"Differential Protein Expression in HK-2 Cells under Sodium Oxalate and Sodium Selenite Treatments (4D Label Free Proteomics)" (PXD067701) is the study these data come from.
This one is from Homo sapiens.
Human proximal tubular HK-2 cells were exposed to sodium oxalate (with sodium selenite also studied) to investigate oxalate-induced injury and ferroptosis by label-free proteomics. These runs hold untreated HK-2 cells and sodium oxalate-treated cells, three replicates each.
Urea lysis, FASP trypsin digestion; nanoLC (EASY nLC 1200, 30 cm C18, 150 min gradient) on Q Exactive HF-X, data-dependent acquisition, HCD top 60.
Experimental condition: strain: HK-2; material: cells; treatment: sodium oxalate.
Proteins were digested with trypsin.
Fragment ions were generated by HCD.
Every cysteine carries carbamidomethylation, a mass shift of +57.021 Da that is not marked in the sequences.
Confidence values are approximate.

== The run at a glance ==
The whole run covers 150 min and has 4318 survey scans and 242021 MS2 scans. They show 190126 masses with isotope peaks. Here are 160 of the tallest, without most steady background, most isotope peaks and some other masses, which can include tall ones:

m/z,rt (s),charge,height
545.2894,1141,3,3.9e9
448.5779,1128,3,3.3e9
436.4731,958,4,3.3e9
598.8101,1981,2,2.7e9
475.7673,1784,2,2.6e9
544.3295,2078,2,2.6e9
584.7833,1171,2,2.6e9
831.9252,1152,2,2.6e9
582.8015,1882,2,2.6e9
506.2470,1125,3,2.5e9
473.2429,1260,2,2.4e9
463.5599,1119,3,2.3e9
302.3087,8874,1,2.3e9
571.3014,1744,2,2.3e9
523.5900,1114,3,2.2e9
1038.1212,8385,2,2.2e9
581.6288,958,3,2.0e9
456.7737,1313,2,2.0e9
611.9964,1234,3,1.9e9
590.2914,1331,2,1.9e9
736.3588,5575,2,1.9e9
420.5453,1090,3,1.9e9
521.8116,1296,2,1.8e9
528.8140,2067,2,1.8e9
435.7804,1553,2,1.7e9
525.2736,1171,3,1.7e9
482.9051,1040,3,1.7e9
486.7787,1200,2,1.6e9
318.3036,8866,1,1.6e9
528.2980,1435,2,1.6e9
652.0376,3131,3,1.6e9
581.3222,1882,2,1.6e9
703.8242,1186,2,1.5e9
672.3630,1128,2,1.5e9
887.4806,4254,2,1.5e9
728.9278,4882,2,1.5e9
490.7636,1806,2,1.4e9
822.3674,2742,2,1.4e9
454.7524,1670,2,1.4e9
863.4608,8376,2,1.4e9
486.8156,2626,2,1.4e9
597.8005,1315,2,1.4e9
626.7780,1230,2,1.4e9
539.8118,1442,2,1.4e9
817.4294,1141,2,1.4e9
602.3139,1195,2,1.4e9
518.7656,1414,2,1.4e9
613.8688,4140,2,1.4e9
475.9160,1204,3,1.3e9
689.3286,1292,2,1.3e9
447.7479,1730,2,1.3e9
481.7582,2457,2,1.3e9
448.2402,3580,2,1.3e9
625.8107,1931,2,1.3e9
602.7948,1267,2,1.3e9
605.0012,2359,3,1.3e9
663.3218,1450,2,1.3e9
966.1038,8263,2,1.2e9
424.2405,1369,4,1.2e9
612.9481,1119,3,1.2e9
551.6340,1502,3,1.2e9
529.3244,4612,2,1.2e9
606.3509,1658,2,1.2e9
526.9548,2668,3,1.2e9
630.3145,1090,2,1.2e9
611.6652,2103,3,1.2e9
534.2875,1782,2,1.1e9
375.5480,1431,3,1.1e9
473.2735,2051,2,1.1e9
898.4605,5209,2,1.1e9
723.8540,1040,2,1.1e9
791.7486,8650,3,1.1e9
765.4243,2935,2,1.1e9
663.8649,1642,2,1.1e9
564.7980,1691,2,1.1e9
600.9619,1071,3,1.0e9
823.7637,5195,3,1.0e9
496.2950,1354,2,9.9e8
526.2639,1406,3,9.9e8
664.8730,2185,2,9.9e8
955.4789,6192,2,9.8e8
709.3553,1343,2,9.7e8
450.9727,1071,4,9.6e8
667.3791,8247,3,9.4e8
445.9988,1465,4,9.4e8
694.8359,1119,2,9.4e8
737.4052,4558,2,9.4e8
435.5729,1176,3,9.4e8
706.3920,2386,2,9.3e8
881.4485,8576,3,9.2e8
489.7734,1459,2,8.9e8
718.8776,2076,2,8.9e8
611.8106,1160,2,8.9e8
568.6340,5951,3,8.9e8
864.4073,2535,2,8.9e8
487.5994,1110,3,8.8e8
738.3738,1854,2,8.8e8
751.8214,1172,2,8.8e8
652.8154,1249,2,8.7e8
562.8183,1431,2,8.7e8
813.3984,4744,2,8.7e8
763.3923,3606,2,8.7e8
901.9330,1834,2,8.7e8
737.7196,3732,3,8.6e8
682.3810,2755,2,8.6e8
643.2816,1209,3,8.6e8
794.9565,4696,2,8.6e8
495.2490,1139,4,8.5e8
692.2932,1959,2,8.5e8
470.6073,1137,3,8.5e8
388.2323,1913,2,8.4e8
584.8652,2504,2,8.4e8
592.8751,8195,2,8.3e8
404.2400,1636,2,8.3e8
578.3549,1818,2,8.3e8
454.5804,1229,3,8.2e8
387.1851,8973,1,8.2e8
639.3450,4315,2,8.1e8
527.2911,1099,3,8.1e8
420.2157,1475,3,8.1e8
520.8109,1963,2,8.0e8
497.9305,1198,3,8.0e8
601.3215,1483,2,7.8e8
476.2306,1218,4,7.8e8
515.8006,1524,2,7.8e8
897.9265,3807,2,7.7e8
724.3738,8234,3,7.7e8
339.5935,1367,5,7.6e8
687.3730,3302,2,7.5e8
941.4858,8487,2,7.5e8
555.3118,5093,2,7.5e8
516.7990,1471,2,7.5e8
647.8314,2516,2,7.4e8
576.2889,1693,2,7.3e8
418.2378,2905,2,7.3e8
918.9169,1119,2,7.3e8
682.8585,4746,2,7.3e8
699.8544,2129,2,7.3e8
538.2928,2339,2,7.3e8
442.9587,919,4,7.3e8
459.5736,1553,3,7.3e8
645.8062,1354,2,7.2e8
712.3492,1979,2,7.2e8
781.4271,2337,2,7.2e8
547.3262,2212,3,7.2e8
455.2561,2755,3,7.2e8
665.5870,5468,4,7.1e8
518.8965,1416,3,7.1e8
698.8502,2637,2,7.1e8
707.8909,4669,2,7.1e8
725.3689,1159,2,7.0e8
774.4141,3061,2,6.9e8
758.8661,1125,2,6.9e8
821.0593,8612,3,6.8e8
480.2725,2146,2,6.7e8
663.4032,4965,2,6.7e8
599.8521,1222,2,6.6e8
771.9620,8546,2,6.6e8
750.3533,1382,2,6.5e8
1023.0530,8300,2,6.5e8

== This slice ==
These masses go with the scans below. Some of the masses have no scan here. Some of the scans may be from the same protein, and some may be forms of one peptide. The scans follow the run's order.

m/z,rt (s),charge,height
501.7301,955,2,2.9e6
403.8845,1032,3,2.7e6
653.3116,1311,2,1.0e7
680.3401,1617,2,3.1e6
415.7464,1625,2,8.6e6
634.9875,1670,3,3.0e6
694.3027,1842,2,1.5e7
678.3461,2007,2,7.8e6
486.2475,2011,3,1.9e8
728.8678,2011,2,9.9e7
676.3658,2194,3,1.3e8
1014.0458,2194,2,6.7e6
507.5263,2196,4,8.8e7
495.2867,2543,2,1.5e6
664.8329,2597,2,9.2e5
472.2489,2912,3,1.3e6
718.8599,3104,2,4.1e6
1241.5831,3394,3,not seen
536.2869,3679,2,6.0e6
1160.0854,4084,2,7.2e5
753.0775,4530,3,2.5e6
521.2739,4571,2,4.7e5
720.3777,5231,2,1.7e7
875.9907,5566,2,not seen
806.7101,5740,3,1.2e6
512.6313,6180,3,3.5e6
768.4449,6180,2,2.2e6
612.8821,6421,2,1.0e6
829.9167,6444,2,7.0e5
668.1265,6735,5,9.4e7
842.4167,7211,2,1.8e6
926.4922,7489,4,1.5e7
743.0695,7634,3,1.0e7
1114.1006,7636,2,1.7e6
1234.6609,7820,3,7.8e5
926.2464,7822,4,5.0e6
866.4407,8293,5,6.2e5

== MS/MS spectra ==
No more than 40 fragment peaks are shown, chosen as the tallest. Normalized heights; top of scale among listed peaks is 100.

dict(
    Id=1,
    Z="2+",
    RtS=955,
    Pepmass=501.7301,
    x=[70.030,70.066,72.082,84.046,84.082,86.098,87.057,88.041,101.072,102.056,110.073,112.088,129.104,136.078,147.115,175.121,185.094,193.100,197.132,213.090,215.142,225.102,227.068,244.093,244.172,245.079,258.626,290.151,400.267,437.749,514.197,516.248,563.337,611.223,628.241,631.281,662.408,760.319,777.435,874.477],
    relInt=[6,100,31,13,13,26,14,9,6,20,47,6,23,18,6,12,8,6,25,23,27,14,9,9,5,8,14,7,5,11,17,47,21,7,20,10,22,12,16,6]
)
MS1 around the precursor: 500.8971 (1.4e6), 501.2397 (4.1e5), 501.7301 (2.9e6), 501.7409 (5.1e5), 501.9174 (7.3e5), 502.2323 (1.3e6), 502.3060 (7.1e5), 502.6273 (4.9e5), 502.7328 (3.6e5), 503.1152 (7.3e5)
Peak annotations:
ion	m/z
y1	175.12
y2	290.15
y4	516.25
y4^2	258.63
y5	631.28
y6	760.32
a1	102.06
a2	215.14
Imm-P	70.07
Imm-E-H2O	84.05
Imm-L/I	86.10
Imm-D	88.04
Imm-R-NH3	112.09
Best match: EIEDPEDR
Assignment confidence: fair

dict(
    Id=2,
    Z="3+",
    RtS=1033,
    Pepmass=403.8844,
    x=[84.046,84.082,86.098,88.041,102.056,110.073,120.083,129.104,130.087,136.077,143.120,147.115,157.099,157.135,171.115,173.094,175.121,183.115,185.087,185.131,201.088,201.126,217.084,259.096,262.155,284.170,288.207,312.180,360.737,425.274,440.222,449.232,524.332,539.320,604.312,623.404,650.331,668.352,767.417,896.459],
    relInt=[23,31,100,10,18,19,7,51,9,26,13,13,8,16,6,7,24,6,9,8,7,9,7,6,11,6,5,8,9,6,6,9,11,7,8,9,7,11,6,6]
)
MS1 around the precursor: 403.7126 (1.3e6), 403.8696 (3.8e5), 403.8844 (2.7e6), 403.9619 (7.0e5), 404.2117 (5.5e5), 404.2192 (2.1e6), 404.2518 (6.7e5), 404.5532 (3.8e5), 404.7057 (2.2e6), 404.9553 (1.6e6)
Peak annotations:
ion	m/z
y1	175.12
y2	312.18
y5	668.35
y6	767.42
y7	896.46
b2	185.13
y5-H2O	650.33
y7-NH3^2	440.22
a2	157.14
Imm-E-H2O	84.05
Imm-L/I	86.10
Imm-E	102.06
Imm-H	110.07
Best match: LAEEVEQVHR
Assignment confidence: firm

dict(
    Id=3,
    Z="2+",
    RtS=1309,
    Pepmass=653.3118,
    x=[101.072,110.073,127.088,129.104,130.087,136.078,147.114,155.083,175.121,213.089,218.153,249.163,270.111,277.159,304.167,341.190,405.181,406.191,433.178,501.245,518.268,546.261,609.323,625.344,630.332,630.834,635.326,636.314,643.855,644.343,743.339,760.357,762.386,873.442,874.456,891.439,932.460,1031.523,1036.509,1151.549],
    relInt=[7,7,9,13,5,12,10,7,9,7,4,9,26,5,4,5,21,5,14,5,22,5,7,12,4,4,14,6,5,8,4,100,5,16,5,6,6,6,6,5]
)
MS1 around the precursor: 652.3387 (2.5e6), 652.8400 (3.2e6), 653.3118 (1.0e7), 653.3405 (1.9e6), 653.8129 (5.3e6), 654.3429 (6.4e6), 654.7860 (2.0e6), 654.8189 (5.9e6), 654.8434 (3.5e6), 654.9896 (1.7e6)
Peak annotations:
ion	m/z
y1	175.12
y2	304.17
y6	760.36
y7	873.44
y8	1036.51
b2	155.08
b3	270.11
b4	433.18
b5	546.26
a2	127.09
a4	405.18
a5	518.27
PD internal	213.09
YI-CO internal	249.16
YI internal	277.16
Imm-Y	136.08
Best match: GPDYIPTEEER
Assignment confidence: firm

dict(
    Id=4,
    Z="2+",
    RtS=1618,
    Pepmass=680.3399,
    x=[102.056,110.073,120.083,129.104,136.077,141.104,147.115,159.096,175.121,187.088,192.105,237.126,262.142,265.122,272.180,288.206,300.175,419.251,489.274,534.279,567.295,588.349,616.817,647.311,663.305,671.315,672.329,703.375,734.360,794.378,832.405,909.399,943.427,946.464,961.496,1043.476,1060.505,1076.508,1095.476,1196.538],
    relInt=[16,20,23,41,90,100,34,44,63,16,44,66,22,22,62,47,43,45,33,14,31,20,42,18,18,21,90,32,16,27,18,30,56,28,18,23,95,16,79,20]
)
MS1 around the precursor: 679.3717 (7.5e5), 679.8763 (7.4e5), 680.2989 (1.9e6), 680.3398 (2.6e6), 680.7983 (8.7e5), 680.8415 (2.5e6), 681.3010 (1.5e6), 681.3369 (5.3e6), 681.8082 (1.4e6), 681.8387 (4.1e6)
Peak annotations:
ion	m/z
y1	147.12
y2	262.14
y4	489.27
y5	588.35
y6	703.38
y7	832.41
y8	946.46
y9	1060.51
b2	300.18
y1-H2O	129.10
y9-NH3	1043.48
b10-NH3	1196.54
a2	272.18
Imm-E	102.06
Imm-W	159.10
Best match: IWNNEDVNLDK
Assignment confidence: firm

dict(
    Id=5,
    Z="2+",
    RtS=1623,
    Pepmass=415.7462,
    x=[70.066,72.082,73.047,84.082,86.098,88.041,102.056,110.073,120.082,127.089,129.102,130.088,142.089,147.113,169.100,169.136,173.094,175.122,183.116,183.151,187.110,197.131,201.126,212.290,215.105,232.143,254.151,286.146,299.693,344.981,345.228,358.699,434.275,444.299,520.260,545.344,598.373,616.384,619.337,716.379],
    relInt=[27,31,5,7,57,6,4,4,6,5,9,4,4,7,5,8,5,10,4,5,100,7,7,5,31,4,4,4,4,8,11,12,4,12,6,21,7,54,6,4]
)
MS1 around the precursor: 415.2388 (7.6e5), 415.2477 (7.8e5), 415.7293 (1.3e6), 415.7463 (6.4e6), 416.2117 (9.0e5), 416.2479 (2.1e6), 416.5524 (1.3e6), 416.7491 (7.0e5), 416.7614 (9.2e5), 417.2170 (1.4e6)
Peak annotations:
ion	m/z
y1	175.12
y2	232.14
y3	345.23
y4	444.30
y5	545.34
y6	616.38
b2	215.11
b3	286.15
y6-H2O	598.37
y6-H2O^2	299.69
a1	88.04
a2	187.11
AT internal	173.09
TV-H2O internal	183.12
TV internal	201.13
Imm-V	72.08
Imm-L/I	86.10
Best match: DVATVLGR
Assignment confidence: firm

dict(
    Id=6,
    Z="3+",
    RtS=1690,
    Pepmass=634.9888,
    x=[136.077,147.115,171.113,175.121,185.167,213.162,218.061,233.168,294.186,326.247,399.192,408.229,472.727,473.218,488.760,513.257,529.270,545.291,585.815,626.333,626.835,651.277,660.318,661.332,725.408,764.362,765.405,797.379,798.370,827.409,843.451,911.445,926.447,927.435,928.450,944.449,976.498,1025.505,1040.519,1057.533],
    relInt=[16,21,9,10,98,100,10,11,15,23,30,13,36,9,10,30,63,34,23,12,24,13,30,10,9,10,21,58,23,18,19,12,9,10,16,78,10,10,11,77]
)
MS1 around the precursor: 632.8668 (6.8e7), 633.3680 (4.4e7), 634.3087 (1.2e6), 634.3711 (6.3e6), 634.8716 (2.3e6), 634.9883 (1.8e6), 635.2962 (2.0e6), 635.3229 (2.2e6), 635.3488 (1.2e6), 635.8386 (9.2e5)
Peak annotations:
ion	m/z
y1	147.12
y12^2	765.41
y14^2	843.45
b2	218.06
b9	1040.52
Imm-Y	136.08
Best match: GCGVWQRPVIDNPNYK
Assignment confidence: fair

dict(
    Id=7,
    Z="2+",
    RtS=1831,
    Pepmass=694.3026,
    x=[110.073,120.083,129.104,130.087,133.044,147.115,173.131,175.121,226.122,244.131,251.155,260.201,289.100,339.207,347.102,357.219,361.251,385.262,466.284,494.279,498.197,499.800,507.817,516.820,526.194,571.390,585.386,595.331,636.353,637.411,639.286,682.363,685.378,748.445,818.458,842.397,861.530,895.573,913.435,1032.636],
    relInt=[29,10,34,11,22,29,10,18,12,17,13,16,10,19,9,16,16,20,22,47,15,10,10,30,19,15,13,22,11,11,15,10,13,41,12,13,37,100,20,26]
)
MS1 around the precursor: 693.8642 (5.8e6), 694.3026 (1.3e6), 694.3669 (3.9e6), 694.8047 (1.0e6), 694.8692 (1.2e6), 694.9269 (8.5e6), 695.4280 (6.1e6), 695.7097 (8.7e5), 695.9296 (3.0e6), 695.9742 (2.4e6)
Peak annotations:
ion	m/z
y1	147.12
y5	595.33
y6	682.36
y7	842.40
y8	913.44
b3	347.10
y1-H2O	129.10
y1-NH3	130.09
Imm-F	120.08
Imm-C(cam)	133.04
Best match: DACQACSPGFFK
Assignment confidence: firm

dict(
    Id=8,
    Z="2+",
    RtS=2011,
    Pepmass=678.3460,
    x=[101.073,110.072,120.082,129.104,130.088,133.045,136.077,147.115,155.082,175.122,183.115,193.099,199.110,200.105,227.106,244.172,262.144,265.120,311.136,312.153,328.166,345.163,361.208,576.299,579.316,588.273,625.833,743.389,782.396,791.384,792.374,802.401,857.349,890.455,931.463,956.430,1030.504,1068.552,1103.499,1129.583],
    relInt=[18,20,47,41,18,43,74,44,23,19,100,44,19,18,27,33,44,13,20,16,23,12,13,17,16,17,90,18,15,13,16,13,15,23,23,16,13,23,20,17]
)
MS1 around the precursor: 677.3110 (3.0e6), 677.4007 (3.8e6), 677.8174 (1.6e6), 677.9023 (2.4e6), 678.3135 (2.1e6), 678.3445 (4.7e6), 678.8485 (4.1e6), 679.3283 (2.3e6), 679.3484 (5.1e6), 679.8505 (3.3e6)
Peak annotations: no assignments
Best match: unidentified

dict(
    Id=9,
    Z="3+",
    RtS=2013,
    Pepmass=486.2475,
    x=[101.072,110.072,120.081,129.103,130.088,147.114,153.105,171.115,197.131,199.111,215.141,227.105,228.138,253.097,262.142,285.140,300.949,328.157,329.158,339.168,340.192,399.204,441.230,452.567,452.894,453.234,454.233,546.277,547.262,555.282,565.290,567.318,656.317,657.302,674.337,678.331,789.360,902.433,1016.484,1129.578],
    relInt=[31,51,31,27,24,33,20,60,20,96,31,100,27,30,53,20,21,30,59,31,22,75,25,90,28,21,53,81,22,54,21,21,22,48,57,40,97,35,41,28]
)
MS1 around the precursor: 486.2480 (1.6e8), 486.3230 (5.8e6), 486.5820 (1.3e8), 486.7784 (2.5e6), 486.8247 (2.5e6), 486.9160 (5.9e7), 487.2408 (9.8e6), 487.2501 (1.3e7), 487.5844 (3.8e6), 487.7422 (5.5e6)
Peak annotations:
ion	m/z
y1	147.11
y2	262.14
y3	399.20
y4	546.28
y5	674.34
y6	789.36
y7	902.43
y8	1016.48
y9	1129.58
y9^2	565.29
y11^2	678.33
b2	199.11
b3	328.16
b4	441.23
b5	555.28
y1-H2O	129.10
y1-NH3	130.09
y5-H2O	656.32
y5-NH3	657.30
y5-NH3^2	329.16
a2	171.12
PE internal	227.11
LN internal	228.14
HD internal	253.10
PEL internal	340.19
PELN internal	454.23
PELNL internal	567.32
Imm-Q	101.07
Imm-H	110.07
Imm-F	120.08
Best match: TPELNLDQFHDK
Assignment confidence: firm

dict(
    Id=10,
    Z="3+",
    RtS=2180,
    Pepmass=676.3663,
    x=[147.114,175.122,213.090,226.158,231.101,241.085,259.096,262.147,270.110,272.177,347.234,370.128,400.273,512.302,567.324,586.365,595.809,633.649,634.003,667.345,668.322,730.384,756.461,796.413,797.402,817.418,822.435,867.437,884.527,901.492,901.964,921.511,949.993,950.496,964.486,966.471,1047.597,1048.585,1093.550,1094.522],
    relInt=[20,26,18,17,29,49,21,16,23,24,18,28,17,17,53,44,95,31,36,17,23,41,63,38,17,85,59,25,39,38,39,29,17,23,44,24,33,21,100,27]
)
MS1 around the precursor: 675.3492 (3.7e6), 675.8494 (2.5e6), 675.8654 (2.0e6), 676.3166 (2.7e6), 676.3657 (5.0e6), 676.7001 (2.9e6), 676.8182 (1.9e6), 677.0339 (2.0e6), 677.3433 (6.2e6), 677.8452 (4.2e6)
Peak annotations:
ion	m/z
y1	175.12
y2	272.18
y3	400.27
y6	756.46
y7	884.53
y8	1047.60
y16^2	949.99
b2	226.16
b7	796.41
y16^2 iso1	950.50
Best match: KPPMIDNPSYQGIWKPR
Assignment confidence: firm

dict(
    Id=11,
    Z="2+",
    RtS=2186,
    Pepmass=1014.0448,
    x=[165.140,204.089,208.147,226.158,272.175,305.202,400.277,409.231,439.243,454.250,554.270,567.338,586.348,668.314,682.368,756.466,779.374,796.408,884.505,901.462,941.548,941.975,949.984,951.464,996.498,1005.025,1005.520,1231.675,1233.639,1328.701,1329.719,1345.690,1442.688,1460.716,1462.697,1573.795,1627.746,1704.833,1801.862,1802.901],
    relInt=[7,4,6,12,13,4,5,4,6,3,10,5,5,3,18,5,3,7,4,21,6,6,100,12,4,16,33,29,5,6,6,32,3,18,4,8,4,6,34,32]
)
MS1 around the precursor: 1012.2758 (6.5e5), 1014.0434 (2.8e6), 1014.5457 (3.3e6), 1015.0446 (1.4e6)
The same neutral mass as scan 10, in a different charge state and at about the same time. Shared peaks include that scan's b2, b7, y2, y3, y6 and y16^2.
Peak annotations:
ion	m/z
y2	272.18
y3	400.28
y4	586.35
y6	756.47
y7	884.51
y10	1231.68
y11	1345.69
y12	1460.72
y13	1573.80
y14	1704.83
y15^2	901.46
y16^2	949.98
b2	226.16
b4	454.25
b5	567.34
b6	682.37
b7	796.41
y11-NH3	1328.70
b2-H2O	208.15
b3-H2O	305.20
b7-NH3	779.37
parent-H2O^2	1005.03
parent-NH3^2	1005.52
PPMI internal	439.24
PPMID internal	554.27
PPMIDN internal	668.31
Best match: KPPMIDNPSYQGIWKPR
Assignment confidence: firm

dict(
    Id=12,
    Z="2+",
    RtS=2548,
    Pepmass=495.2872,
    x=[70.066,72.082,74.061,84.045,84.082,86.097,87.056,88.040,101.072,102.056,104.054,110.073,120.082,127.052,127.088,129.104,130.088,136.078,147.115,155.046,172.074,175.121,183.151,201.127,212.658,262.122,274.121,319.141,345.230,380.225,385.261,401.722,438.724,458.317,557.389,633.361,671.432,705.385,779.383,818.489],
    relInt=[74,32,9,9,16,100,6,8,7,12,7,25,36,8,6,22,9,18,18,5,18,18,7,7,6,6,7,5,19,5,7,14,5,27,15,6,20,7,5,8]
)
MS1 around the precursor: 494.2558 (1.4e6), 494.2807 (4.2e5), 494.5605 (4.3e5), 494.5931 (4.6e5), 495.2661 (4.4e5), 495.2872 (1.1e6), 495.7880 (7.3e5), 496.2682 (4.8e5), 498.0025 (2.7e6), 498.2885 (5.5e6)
Peak annotations:
ion	m/z
y1	175.12
y3	345.23
y4	458.32
y5	557.39
y6	671.43
y7	818.49
b2	172.07
b3	319.14
b2-NH3	155.05
NF internal	262.12
Imm-V	72.08
Imm-L/I	86.10
Imm-N	87.06
Imm-F	120.08
Best match: GNFNVLAVR
Assignment confidence: firm

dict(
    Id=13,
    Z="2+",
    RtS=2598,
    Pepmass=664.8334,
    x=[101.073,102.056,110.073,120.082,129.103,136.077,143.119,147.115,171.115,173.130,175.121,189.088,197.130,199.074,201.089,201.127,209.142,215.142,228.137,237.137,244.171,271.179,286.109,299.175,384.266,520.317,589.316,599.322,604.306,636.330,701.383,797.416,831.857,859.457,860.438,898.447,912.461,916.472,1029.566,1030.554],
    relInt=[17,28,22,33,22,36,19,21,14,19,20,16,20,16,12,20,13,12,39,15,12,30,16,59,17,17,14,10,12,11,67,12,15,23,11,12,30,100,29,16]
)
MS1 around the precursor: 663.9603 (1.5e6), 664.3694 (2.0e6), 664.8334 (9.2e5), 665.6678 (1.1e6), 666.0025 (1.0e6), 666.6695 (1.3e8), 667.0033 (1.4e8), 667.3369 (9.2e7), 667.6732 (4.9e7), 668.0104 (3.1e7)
Peak annotations:
ion	m/z
y1	147.12
y4	520.32
y6	797.42
y7	912.46
y1-H2O	129.10
b2-H2O	199.07
b3-H2O	286.11
a2	189.09
Imm-Y	136.08
Best match: DTSIDYNPLYK
Assignment confidence: fair

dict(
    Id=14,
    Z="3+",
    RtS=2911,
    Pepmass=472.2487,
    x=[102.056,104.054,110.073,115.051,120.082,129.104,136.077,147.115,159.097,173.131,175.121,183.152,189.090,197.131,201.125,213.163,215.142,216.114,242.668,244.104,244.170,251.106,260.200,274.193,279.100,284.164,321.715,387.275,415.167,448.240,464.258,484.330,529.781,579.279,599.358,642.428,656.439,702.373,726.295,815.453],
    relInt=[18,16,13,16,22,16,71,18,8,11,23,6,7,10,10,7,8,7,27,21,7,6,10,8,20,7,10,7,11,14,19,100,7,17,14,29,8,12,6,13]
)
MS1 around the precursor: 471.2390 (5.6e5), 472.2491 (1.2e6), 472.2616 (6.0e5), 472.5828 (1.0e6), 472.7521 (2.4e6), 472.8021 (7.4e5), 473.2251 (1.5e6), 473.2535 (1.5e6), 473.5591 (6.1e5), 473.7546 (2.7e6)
Peak annotations:
ion	m/z
y1	147.12
y4	464.26
y6	702.37
y7	815.45
y9^2	529.78
b2	115.05
y1-H2O	129.10
Imm-E	102.06
Imm-H	110.07
Imm-Y	136.08
Best match: GGELGWLTHPYGK
Assignment confidence: good

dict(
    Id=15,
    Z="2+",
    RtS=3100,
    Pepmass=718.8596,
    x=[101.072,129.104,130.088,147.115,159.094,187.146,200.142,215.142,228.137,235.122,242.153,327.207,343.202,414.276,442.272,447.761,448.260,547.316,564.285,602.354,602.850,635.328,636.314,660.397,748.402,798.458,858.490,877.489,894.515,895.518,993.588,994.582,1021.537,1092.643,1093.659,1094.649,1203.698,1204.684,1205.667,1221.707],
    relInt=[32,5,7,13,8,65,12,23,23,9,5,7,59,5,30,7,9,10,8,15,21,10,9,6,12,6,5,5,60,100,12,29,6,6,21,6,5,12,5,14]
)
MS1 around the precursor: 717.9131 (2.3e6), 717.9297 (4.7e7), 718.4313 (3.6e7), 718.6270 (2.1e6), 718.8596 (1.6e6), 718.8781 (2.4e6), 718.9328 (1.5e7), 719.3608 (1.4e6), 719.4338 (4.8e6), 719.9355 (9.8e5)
Peak annotations:
ion	m/z
y8	858.49
y9	1021.54
Imm-Q	101.07
Imm-W	159.09
Best match: DNWYQVTQGIGR
Assignment confidence: tentative

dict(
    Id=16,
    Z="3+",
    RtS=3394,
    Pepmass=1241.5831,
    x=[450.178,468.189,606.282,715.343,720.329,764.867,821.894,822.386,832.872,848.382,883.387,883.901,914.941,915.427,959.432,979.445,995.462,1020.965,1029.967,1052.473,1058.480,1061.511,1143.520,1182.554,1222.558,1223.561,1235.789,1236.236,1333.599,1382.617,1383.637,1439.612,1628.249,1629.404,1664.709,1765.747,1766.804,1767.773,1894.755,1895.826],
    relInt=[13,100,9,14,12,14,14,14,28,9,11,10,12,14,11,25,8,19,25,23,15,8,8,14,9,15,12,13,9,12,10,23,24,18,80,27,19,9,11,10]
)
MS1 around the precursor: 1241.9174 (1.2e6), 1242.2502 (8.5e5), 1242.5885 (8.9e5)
Peak annotations:
ion	m/z
y5	606.28
y6	720.33
y7	848.38
y8	995.46
y9	1052.47
y11	1222.56
y12	1382.62
y13	1439.61
y15^2	832.87
y16^2	883.39
y29^2	1628.25
b4	468.19
b9	959.43
b13^2	715.34
b14^2	764.87
b15^2	821.89
b16^2	914.94
b17^2	979.45
b18^2	1029.97
b4-H2O	450.18
b18-H2O^2	1020.97
b32-H2O^2	1765.75
Best match: HSQDPGTHVVSHFVNWETPQGCGLGFQNSEQSR
Assignment confidence: firm

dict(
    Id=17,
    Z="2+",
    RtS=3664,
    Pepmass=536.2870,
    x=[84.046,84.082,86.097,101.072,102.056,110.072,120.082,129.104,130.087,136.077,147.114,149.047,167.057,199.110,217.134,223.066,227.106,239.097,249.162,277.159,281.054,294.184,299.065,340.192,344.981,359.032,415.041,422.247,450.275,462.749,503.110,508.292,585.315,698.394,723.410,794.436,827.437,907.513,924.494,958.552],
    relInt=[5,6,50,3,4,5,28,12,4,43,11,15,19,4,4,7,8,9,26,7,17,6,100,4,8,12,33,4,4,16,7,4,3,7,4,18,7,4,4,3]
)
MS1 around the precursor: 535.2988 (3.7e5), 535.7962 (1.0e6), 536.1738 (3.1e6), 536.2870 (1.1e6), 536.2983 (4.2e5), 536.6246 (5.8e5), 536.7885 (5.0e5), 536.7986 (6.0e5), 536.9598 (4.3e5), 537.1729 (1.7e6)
Peak annotations:
ion	m/z
y1	147.11
y3	422.25
y4	585.32
y5	698.39
y6	827.44
y7	924.49
y7^2	462.75
y1-H2O	129.10
y1-NH3	130.09
a2	217.13
PEL internal	340.19
Imm-E-H2O	84.05
Imm-K-NH3	84.08
Imm-L/I	86.10
Imm-Q	101.07
Imm-E	102.06
Imm-F	120.08
Imm-Y	136.08
Best match: FPELYFQK
Assignment confidence: good

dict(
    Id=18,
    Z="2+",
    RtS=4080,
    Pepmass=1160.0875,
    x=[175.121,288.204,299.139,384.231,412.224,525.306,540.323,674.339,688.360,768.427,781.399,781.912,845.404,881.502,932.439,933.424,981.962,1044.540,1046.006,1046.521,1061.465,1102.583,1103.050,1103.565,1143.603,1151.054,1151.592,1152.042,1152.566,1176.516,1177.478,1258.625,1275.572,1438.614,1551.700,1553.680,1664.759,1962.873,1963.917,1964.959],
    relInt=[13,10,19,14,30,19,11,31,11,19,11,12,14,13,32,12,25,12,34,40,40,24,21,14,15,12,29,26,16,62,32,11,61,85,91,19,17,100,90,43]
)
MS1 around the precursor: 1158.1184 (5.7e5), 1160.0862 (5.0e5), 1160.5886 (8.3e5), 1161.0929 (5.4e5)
Peak annotations:
ion	m/z
y1	175.12
y2	288.20
y5	674.34
y7	845.40
y8	932.44
y9	1061.47
y10	1176.52
y11	1275.57
y12	1438.61
y13	1551.70
y16^2	933.42
y17^2	981.96
y18^2	1046.01
b7	768.43
b8	881.50
parent-H2O^2	1151.05
PSNIL internal	525.31
Best match: DLKPSNILYVDESGNPECLR
Assignment confidence: firm

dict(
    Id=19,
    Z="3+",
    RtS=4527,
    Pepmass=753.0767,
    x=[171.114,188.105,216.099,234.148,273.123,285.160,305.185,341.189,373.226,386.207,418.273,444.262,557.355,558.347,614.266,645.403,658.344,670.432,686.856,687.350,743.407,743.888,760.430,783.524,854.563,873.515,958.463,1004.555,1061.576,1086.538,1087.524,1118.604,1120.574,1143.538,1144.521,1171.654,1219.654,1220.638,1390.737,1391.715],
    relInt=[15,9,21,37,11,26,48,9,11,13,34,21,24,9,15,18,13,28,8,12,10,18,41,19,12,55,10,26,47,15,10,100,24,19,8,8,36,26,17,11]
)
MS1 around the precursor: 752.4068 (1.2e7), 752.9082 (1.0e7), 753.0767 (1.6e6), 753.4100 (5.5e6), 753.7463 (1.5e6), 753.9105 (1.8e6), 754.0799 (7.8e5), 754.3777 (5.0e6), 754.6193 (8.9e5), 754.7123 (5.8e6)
Peak annotations:
ion	m/z
y3	373.23
y4	444.26
y5	557.36
y6	670.43
y7	783.52
y8	854.56
b8	958.46
b9	1086.54
b10	1143.54
Best match: IDRIEESDQGPYAIILAPTR
Assignment confidence: good
Likely co-fragmented peptide: IGNTGGMLDNILASK, 2+, precursor 752.41. Ions: b2 171.11, y2 234.15, b3 285.16, y3 305.19, b4 386.21, y4 418.27, y6 645.40, y7 760.43, y8 873.52, y9 1004.56, y10 1061.58, y11 1118.60, y12 1219.65

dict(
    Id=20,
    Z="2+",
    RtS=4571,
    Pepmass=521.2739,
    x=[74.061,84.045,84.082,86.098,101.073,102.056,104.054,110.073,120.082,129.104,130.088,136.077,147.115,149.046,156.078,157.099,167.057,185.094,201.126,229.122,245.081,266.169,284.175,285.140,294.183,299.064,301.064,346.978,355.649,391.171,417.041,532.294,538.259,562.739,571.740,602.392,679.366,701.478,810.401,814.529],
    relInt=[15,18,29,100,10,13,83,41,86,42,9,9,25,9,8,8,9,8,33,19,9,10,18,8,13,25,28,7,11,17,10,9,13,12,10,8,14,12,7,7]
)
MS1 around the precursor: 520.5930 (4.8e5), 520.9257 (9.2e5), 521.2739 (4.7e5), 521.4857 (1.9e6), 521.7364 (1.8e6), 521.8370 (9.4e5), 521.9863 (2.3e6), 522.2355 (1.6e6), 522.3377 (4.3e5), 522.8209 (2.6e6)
Peak annotations: no assignments
Best match: none found

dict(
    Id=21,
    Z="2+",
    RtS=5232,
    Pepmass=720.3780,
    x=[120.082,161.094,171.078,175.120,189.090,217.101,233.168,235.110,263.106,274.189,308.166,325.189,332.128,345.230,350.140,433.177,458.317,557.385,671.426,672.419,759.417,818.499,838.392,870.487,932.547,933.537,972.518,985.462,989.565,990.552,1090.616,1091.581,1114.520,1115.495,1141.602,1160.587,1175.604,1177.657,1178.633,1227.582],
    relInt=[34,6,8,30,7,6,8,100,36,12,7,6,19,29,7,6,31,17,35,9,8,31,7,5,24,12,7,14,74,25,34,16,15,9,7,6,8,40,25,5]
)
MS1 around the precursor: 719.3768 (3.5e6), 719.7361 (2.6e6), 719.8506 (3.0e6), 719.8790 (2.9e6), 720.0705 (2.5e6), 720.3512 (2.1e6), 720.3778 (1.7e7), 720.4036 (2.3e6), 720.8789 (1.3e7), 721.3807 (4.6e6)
Relative to scan 12, the neutral mass is about 450.18 Da heavier. Shared peaks include that scan's y1, y3, y4, y5, y6 and y7.
Peak annotations:
ion	m/z
y1	175.12
y2	274.19
y3	345.23
y4	458.32
y5	557.39
y6	671.43
y7	818.50
y8	932.55
y9	989.57
y10	1090.62
y11	1177.66
b2	263.11
b3	350.14
b3-H2O	332.13
b4-H2O	433.18
a2	235.11
ST-CO internal	161.09
ST-H2O internal	171.08
ST internal	189.09
Imm-F	120.08
Best match: DFSTGNFNVLAVR
Assignment confidence: firm

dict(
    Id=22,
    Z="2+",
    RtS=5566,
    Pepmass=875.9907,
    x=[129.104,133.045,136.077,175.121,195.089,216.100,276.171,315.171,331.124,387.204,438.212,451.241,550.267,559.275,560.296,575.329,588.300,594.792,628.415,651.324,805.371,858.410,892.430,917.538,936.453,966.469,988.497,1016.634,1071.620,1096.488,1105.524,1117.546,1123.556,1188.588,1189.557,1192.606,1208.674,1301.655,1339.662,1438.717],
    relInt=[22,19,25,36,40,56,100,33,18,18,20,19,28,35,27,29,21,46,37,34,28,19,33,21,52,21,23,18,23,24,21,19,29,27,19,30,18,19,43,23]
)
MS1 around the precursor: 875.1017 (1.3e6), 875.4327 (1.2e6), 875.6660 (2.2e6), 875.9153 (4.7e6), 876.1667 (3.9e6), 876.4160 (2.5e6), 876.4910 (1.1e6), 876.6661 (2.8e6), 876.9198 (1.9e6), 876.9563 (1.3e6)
Peak annotations:
ion	m/z
y6	628.42
y10	1071.62
y11	1208.67
b2	216.10
b3	331.12
b10	1123.56
y1-H2O	129.10
b10-H2O	1105.52
Best match: SQDVLHSWAVPTLGLK
Assignment confidence: fair

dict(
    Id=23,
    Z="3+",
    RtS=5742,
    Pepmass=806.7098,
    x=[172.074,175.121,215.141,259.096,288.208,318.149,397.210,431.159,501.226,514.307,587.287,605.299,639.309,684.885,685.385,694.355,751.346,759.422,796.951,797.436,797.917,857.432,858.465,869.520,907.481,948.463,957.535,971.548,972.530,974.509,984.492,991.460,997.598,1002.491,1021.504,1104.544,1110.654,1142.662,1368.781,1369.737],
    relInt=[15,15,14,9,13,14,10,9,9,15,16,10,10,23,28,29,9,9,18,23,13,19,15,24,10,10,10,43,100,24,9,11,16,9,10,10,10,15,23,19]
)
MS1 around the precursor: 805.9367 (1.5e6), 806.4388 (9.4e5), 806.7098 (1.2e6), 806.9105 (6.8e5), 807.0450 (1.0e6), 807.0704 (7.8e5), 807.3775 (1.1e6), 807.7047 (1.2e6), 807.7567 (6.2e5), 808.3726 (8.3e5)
Peak annotations:
ion	m/z
y6	694.36
y7	857.43
b5	605.30
b5-H2O	587.29
Best match: ETFNLYYAESDLDYGTNFQK
Assignment confidence: tentative

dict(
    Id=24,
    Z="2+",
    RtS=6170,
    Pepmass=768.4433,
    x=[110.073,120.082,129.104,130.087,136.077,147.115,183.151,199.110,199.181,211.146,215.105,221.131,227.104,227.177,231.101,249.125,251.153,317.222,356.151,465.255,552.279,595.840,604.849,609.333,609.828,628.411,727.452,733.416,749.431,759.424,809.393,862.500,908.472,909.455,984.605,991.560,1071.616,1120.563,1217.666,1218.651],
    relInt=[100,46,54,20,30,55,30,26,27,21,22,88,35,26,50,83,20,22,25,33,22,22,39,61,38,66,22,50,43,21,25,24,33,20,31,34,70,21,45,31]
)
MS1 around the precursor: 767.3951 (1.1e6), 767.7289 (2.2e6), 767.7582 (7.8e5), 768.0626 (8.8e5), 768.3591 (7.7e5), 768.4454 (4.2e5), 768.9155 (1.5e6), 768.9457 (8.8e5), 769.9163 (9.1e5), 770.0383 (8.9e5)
Peak annotations:
ion	m/z
y1	147.12
y3	317.22
y6	628.41
y9	984.61
y10	1071.62
y11^2	604.85
b2	215.11
b4	465.26
b5	552.28
b7	809.39
b8	908.47
y1-H2O	129.10
y1-NH3	130.09
y11-H2O^2	595.84
parent-H2O^2	759.42
Imm-H	110.07
Best match: DVLHSWAVPTLGLK
Assignment confidence: firm

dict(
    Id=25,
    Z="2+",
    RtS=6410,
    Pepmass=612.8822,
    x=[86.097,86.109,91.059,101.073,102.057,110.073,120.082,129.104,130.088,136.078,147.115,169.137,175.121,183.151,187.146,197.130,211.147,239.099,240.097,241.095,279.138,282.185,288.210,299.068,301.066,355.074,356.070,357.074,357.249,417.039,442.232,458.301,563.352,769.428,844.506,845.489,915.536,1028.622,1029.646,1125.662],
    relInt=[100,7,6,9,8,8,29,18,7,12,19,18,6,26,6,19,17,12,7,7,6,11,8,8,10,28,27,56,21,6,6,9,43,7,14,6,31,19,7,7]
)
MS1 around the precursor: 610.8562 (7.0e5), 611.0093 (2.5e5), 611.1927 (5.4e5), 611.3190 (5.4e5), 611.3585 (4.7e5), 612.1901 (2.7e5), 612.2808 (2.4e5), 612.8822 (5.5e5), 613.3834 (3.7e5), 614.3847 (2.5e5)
Peak annotations:
ion	m/z
y1	147.12
y3	357.25
y4	458.30
y7	844.51
y8	915.54
y9	1028.62
y10	1125.66
y10^2	563.35
b2	197.13
y1-H2O	129.10
y1-NH3	130.09
a2	169.14
PLA internal	282.19
Imm-L/I	86.10
Best match: VPLACLLTPLK
Assignment confidence: firm

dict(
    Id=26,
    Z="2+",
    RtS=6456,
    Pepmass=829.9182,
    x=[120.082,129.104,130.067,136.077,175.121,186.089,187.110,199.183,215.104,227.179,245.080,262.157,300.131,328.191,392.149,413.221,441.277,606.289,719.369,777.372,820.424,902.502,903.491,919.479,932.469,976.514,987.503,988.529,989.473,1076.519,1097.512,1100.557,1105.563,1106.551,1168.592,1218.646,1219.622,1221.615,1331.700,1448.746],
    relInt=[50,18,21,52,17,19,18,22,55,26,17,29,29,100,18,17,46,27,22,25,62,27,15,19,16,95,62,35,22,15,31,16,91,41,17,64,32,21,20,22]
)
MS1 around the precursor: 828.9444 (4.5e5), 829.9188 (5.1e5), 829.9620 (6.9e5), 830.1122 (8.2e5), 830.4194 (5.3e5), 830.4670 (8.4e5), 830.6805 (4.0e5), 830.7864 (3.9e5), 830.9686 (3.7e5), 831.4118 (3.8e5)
Peak annotations:
ion	m/z
y10	1168.59
b2	245.08
b3	392.15
y1-H2O	129.10
Imm-F	120.08
Imm-Y	136.08
Best match: EDFVVDGFNVLYNK
Assignment confidence: speculative
Alternatives: TEAHQDVVGRFNER with an M+1 precursor - speculative

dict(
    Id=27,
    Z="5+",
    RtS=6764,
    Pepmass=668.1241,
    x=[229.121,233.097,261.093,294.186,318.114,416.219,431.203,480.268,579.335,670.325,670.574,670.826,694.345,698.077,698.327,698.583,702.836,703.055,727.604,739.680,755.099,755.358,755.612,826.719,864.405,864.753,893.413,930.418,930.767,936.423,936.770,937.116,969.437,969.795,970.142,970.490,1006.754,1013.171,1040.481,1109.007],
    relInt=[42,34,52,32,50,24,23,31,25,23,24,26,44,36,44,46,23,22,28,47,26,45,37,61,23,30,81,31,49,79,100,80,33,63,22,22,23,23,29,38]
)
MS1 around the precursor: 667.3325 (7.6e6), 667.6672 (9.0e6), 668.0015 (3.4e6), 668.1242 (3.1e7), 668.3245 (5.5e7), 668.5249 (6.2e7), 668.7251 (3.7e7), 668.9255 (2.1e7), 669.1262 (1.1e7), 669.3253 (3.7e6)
Peak annotations: no assignments
Best match: no reliable match

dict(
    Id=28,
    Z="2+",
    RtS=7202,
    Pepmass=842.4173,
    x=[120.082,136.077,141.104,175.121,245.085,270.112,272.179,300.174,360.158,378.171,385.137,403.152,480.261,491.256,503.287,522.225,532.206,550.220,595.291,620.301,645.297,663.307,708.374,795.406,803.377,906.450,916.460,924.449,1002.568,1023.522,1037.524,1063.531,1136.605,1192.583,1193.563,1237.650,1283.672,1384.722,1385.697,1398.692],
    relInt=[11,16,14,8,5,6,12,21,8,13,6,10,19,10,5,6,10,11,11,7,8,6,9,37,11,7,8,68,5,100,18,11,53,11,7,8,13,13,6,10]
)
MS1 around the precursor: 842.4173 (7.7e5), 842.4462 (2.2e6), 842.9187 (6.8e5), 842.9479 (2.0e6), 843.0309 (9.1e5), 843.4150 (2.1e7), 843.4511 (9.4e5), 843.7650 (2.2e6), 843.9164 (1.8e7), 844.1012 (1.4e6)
Peak annotations:
ion	m/z
y1	175.12
y6	803.38
y7	916.46
y8	1063.53
y9	1192.58
Imm-F	120.08
Imm-Y	136.08
Best match: (carb)-ATYLEFIQQNEER
Assignment confidence: speculative

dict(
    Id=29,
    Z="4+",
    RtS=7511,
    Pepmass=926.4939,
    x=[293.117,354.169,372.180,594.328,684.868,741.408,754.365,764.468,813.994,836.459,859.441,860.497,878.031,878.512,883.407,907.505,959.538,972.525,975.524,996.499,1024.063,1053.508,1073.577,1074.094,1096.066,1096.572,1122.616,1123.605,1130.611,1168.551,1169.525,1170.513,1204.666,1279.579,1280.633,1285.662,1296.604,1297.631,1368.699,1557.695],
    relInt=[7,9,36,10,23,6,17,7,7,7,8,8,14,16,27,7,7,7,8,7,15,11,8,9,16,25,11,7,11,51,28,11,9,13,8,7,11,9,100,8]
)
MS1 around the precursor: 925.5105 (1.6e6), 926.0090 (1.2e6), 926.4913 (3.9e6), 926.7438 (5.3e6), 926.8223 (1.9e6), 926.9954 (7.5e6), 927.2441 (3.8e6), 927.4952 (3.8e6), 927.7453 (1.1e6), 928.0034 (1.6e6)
Peak annotations:
ion	m/z
y6	594.33
y7	754.37
y8	883.41
y9	996.50
y10	1053.51
y11	1168.55
y12	1296.60
y14	1557.70
b7	860.50
b8	975.52
b10	1204.67
b14^2	813.99
b15^2	878.03
b16^2	959.54
b17^2	1024.06
b19^2	1130.61
y12-NH3	1279.58
Best match: LNKPFLFDTKPLIVQYEVNFQN(deam)GIECGGAYVK
Assignment confidence: firm

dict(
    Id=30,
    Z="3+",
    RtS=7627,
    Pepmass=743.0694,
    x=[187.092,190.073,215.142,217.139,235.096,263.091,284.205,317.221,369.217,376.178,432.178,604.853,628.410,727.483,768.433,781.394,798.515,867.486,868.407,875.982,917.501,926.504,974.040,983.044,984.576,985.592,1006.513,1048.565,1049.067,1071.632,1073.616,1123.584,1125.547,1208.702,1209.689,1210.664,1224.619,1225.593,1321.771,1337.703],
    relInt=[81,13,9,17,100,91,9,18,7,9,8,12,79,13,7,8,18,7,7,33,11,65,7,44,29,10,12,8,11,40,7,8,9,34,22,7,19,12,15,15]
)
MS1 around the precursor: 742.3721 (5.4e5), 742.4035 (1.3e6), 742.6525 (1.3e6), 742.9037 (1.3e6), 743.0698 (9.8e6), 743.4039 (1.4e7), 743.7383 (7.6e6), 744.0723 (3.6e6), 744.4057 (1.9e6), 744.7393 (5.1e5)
Against scan 24, this peptide measures about 691.31 Da heavier. The peaks in common include that scan's y3, y6, y10 and y11^2.
Peak annotations:
ion	m/z
y3	317.22
y6	628.41
y7	727.48
y8	798.52
y9	984.58
y10	1071.63
y11	1208.70
y11^2	604.85
y12	1321.77
y14^2	768.43
y16^2	875.98
y17^2	926.50
y18^2	983.04
y19^2	1048.57
b2	263.09
b3	376.18
y16-NH3^2	867.49
y17-H2O^2	917.50
y18-H2O^2	974.04
b11-H2O	1225.59
a2	235.10
IT internal	215.14
AVPT internal	369.22
TSQD internal	432.18
y19^2 iso1	1049.07
Best match: MMITSQDVLHSWAVPTLGLK
Assignment confidence: firm

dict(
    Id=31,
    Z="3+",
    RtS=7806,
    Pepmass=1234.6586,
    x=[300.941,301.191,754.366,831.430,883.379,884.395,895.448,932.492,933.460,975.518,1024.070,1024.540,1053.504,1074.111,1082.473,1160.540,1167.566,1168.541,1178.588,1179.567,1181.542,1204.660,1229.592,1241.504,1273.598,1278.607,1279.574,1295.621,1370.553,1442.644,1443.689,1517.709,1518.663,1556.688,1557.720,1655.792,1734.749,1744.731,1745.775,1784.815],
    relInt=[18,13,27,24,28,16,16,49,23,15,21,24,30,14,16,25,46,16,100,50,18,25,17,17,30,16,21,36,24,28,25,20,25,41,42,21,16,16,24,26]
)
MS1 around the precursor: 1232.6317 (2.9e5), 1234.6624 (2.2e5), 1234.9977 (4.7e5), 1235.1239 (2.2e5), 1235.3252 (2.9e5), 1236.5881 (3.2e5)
Compared with scan 29, this peptide measures about 0.99 Da lighter. The peaks in common include that scan's b8, b10, b17^2, y7 and y10. Moved by the same mass: scan 29's y11 to 1167.57, y12 to 1295.62, y14 to 1556.69.
Peak annotations:
ion	m/z
y7	754.37
y10	1053.50
y11	1167.57
y12	1295.62
y14	1556.69
y15	1655.79
y16	1784.82
b8	975.52
b10	1204.66
b17^2	1024.07
y16-NH3^2	884.40
Best match: LNKPFLFDTKPLIVQYEVNFQNGIECGGAYVK
Assignment confidence: good

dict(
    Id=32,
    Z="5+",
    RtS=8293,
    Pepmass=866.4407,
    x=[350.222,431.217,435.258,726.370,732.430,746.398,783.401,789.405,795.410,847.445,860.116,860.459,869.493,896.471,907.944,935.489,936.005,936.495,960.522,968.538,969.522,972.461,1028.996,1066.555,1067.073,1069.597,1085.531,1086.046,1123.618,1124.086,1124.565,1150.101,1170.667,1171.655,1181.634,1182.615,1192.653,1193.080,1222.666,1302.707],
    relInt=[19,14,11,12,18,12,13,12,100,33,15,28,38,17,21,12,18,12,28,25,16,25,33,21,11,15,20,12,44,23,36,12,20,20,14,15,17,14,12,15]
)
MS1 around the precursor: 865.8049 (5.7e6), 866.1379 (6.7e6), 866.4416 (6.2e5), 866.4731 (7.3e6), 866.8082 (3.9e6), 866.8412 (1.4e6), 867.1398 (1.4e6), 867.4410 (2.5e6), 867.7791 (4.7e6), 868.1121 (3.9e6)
Peak annotations:
ion	m/z
y18^2	1086.05
b8	935.49
b17^2	972.46
b18^2	1029.00
b21^2	1193.08
b8 iso1	936.50
Best match: WQHLADLADFALAM(ox)KDTLTNINNQSFNNFM(ox)LRIGMNK
Assignment confidence: speculative
Alternatives: WQHLADLADFALAM(ox)KDTLTNINNQSFNNFMLRIGM(ox)NK - speculative; SRSAGDRWVDHKPASNM(ox)QTETVMQPHVPHAITVSVANEK with an M+1 precursor - speculative

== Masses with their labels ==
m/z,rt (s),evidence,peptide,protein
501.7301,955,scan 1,EIEDPEDR (uncertain),"CANX, if the peptide is right"
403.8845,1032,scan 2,LAEEVEQVHR,APOL2
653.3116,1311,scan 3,GPDYIPTEEER,OCIAD1
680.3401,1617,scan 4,IWNNEDVNLDK,NOL11
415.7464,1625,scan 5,DVATVLGR,NCSTN
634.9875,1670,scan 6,GCGVWQRPVIDNPNYK (uncertain),"CANX, if the peptide is right"
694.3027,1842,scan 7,DACQACSPGFFK,EPHA2
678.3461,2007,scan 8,unassigned,-
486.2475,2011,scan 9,TPELNLDQFHDK,CANX
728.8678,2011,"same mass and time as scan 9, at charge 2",TPELNLDQFHDK,CANX
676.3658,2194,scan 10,KPPMIDNPSYQGIWKPR,CANX
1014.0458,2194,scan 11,KPPMIDNPSYQGIWKPR,CANX
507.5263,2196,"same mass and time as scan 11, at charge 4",KPPMIDNPSYQGIWKPR,CANX
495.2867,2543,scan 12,GNFNVLAVR,TRAM1
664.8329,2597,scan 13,DTSIDYNPLYK (uncertain),"DDX23, if the peptide is right"
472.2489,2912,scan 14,GGELGWLTHPYGK,EPHA2
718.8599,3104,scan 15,DNWYQVTQGIGR (uncertain),"APOL2, if the peptide is right"
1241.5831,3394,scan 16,HSQDPGTHVVSHFVNWETPQGCGLGFQNSEQSR,NOL11
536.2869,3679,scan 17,FPELYFQK,TRAM1 (or a close relative)
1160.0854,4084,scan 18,DLKPSNILYVDESGNPECLR,RPS6KA1
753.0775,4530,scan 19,IDRIEESDQGPYAIILAPTR,DDX23
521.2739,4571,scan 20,unassigned,-
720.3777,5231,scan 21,DFSTGNFNVLAVR,TRAM1
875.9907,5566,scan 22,SQDVLHSWAVPTLGLK (uncertain),"MT-CO2, if the peptide is right"
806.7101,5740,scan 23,ETFNLYYAESDLDYGTNFQK (uncertain),"EPHA2, if the peptide is right"
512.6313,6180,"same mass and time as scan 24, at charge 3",DVLHSWAVPTLGLK,MT-CO2
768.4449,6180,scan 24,DVLHSWAVPTLGLK,MT-CO2
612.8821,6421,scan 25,VPLACLLTPLK,SEC23B
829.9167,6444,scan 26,EDFVVDGFNVLYNK (only a guess),"PDXDC1, if the peptide is right"
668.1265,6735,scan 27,unassigned,-
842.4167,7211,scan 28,(carb)-ATYLEFIQQNEER (only a guess),"SEC23B, if the peptide is right"
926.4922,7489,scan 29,LNKPFLFDTKPLIVQYEVNFQN(deam)GIECGGAYVK,CANX
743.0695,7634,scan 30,MMITSQDVLHSWAVPTLGLK,MT-CO2
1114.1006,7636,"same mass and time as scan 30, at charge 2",MMITSQDVLHSWAVPTLGLK,MT-CO2
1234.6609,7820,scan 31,LNKPFLFDTKPLIVQYEVNFQNGIECGGAYVK,CANX
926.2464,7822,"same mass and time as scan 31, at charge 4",LNKPFLFDTKPLIVQYEVNFQNGIECGGAYVK,CANX
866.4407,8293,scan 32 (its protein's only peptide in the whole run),WQHLADLADFALAM(ox)KDTLTNINNQSFNNFM(ox)LRIGMNK (only a guess),"ADCY3, if the peptide is right (rests on one peptide)"

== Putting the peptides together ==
- Scans 4 and 16: 2 peptides of Nucleolar protein 11 (NOL11, Q9H8H0). These scans cover residues 89-99 and 347-379 of its 719 residues.
- Scans 7 and 14: 2 peptides of Ephrin type-A receptor 2 (EPHA2, P29317). These scans cover residues 38-50 and 271-282 of its 976 residues. Scan 23 may belong here too.
- Scans 9, 10, 11, 29 and 31: 3 peptides of Calnexin (CANX, P27824). These scans cover residues 135-166, 171-182 and 384-400 of its 592 residues. Scans 1 and 6 may belong here too.
- Scans 12, 17 and 21: 3 peptides of Translocating chain-associated membrane protein 1 (TRAM1, Q15629). These scans cover residues 180-187 and 285-297 of its 374 residues. 1 of the peptides could also come from a close relative.
- Scans 24 and 30: 2 peptides of Cytochrome c oxidase subunit 2 (MT-CO2, P00403). These scans cover residues 152-171 of its 227 residues. Scan 22 may belong here too.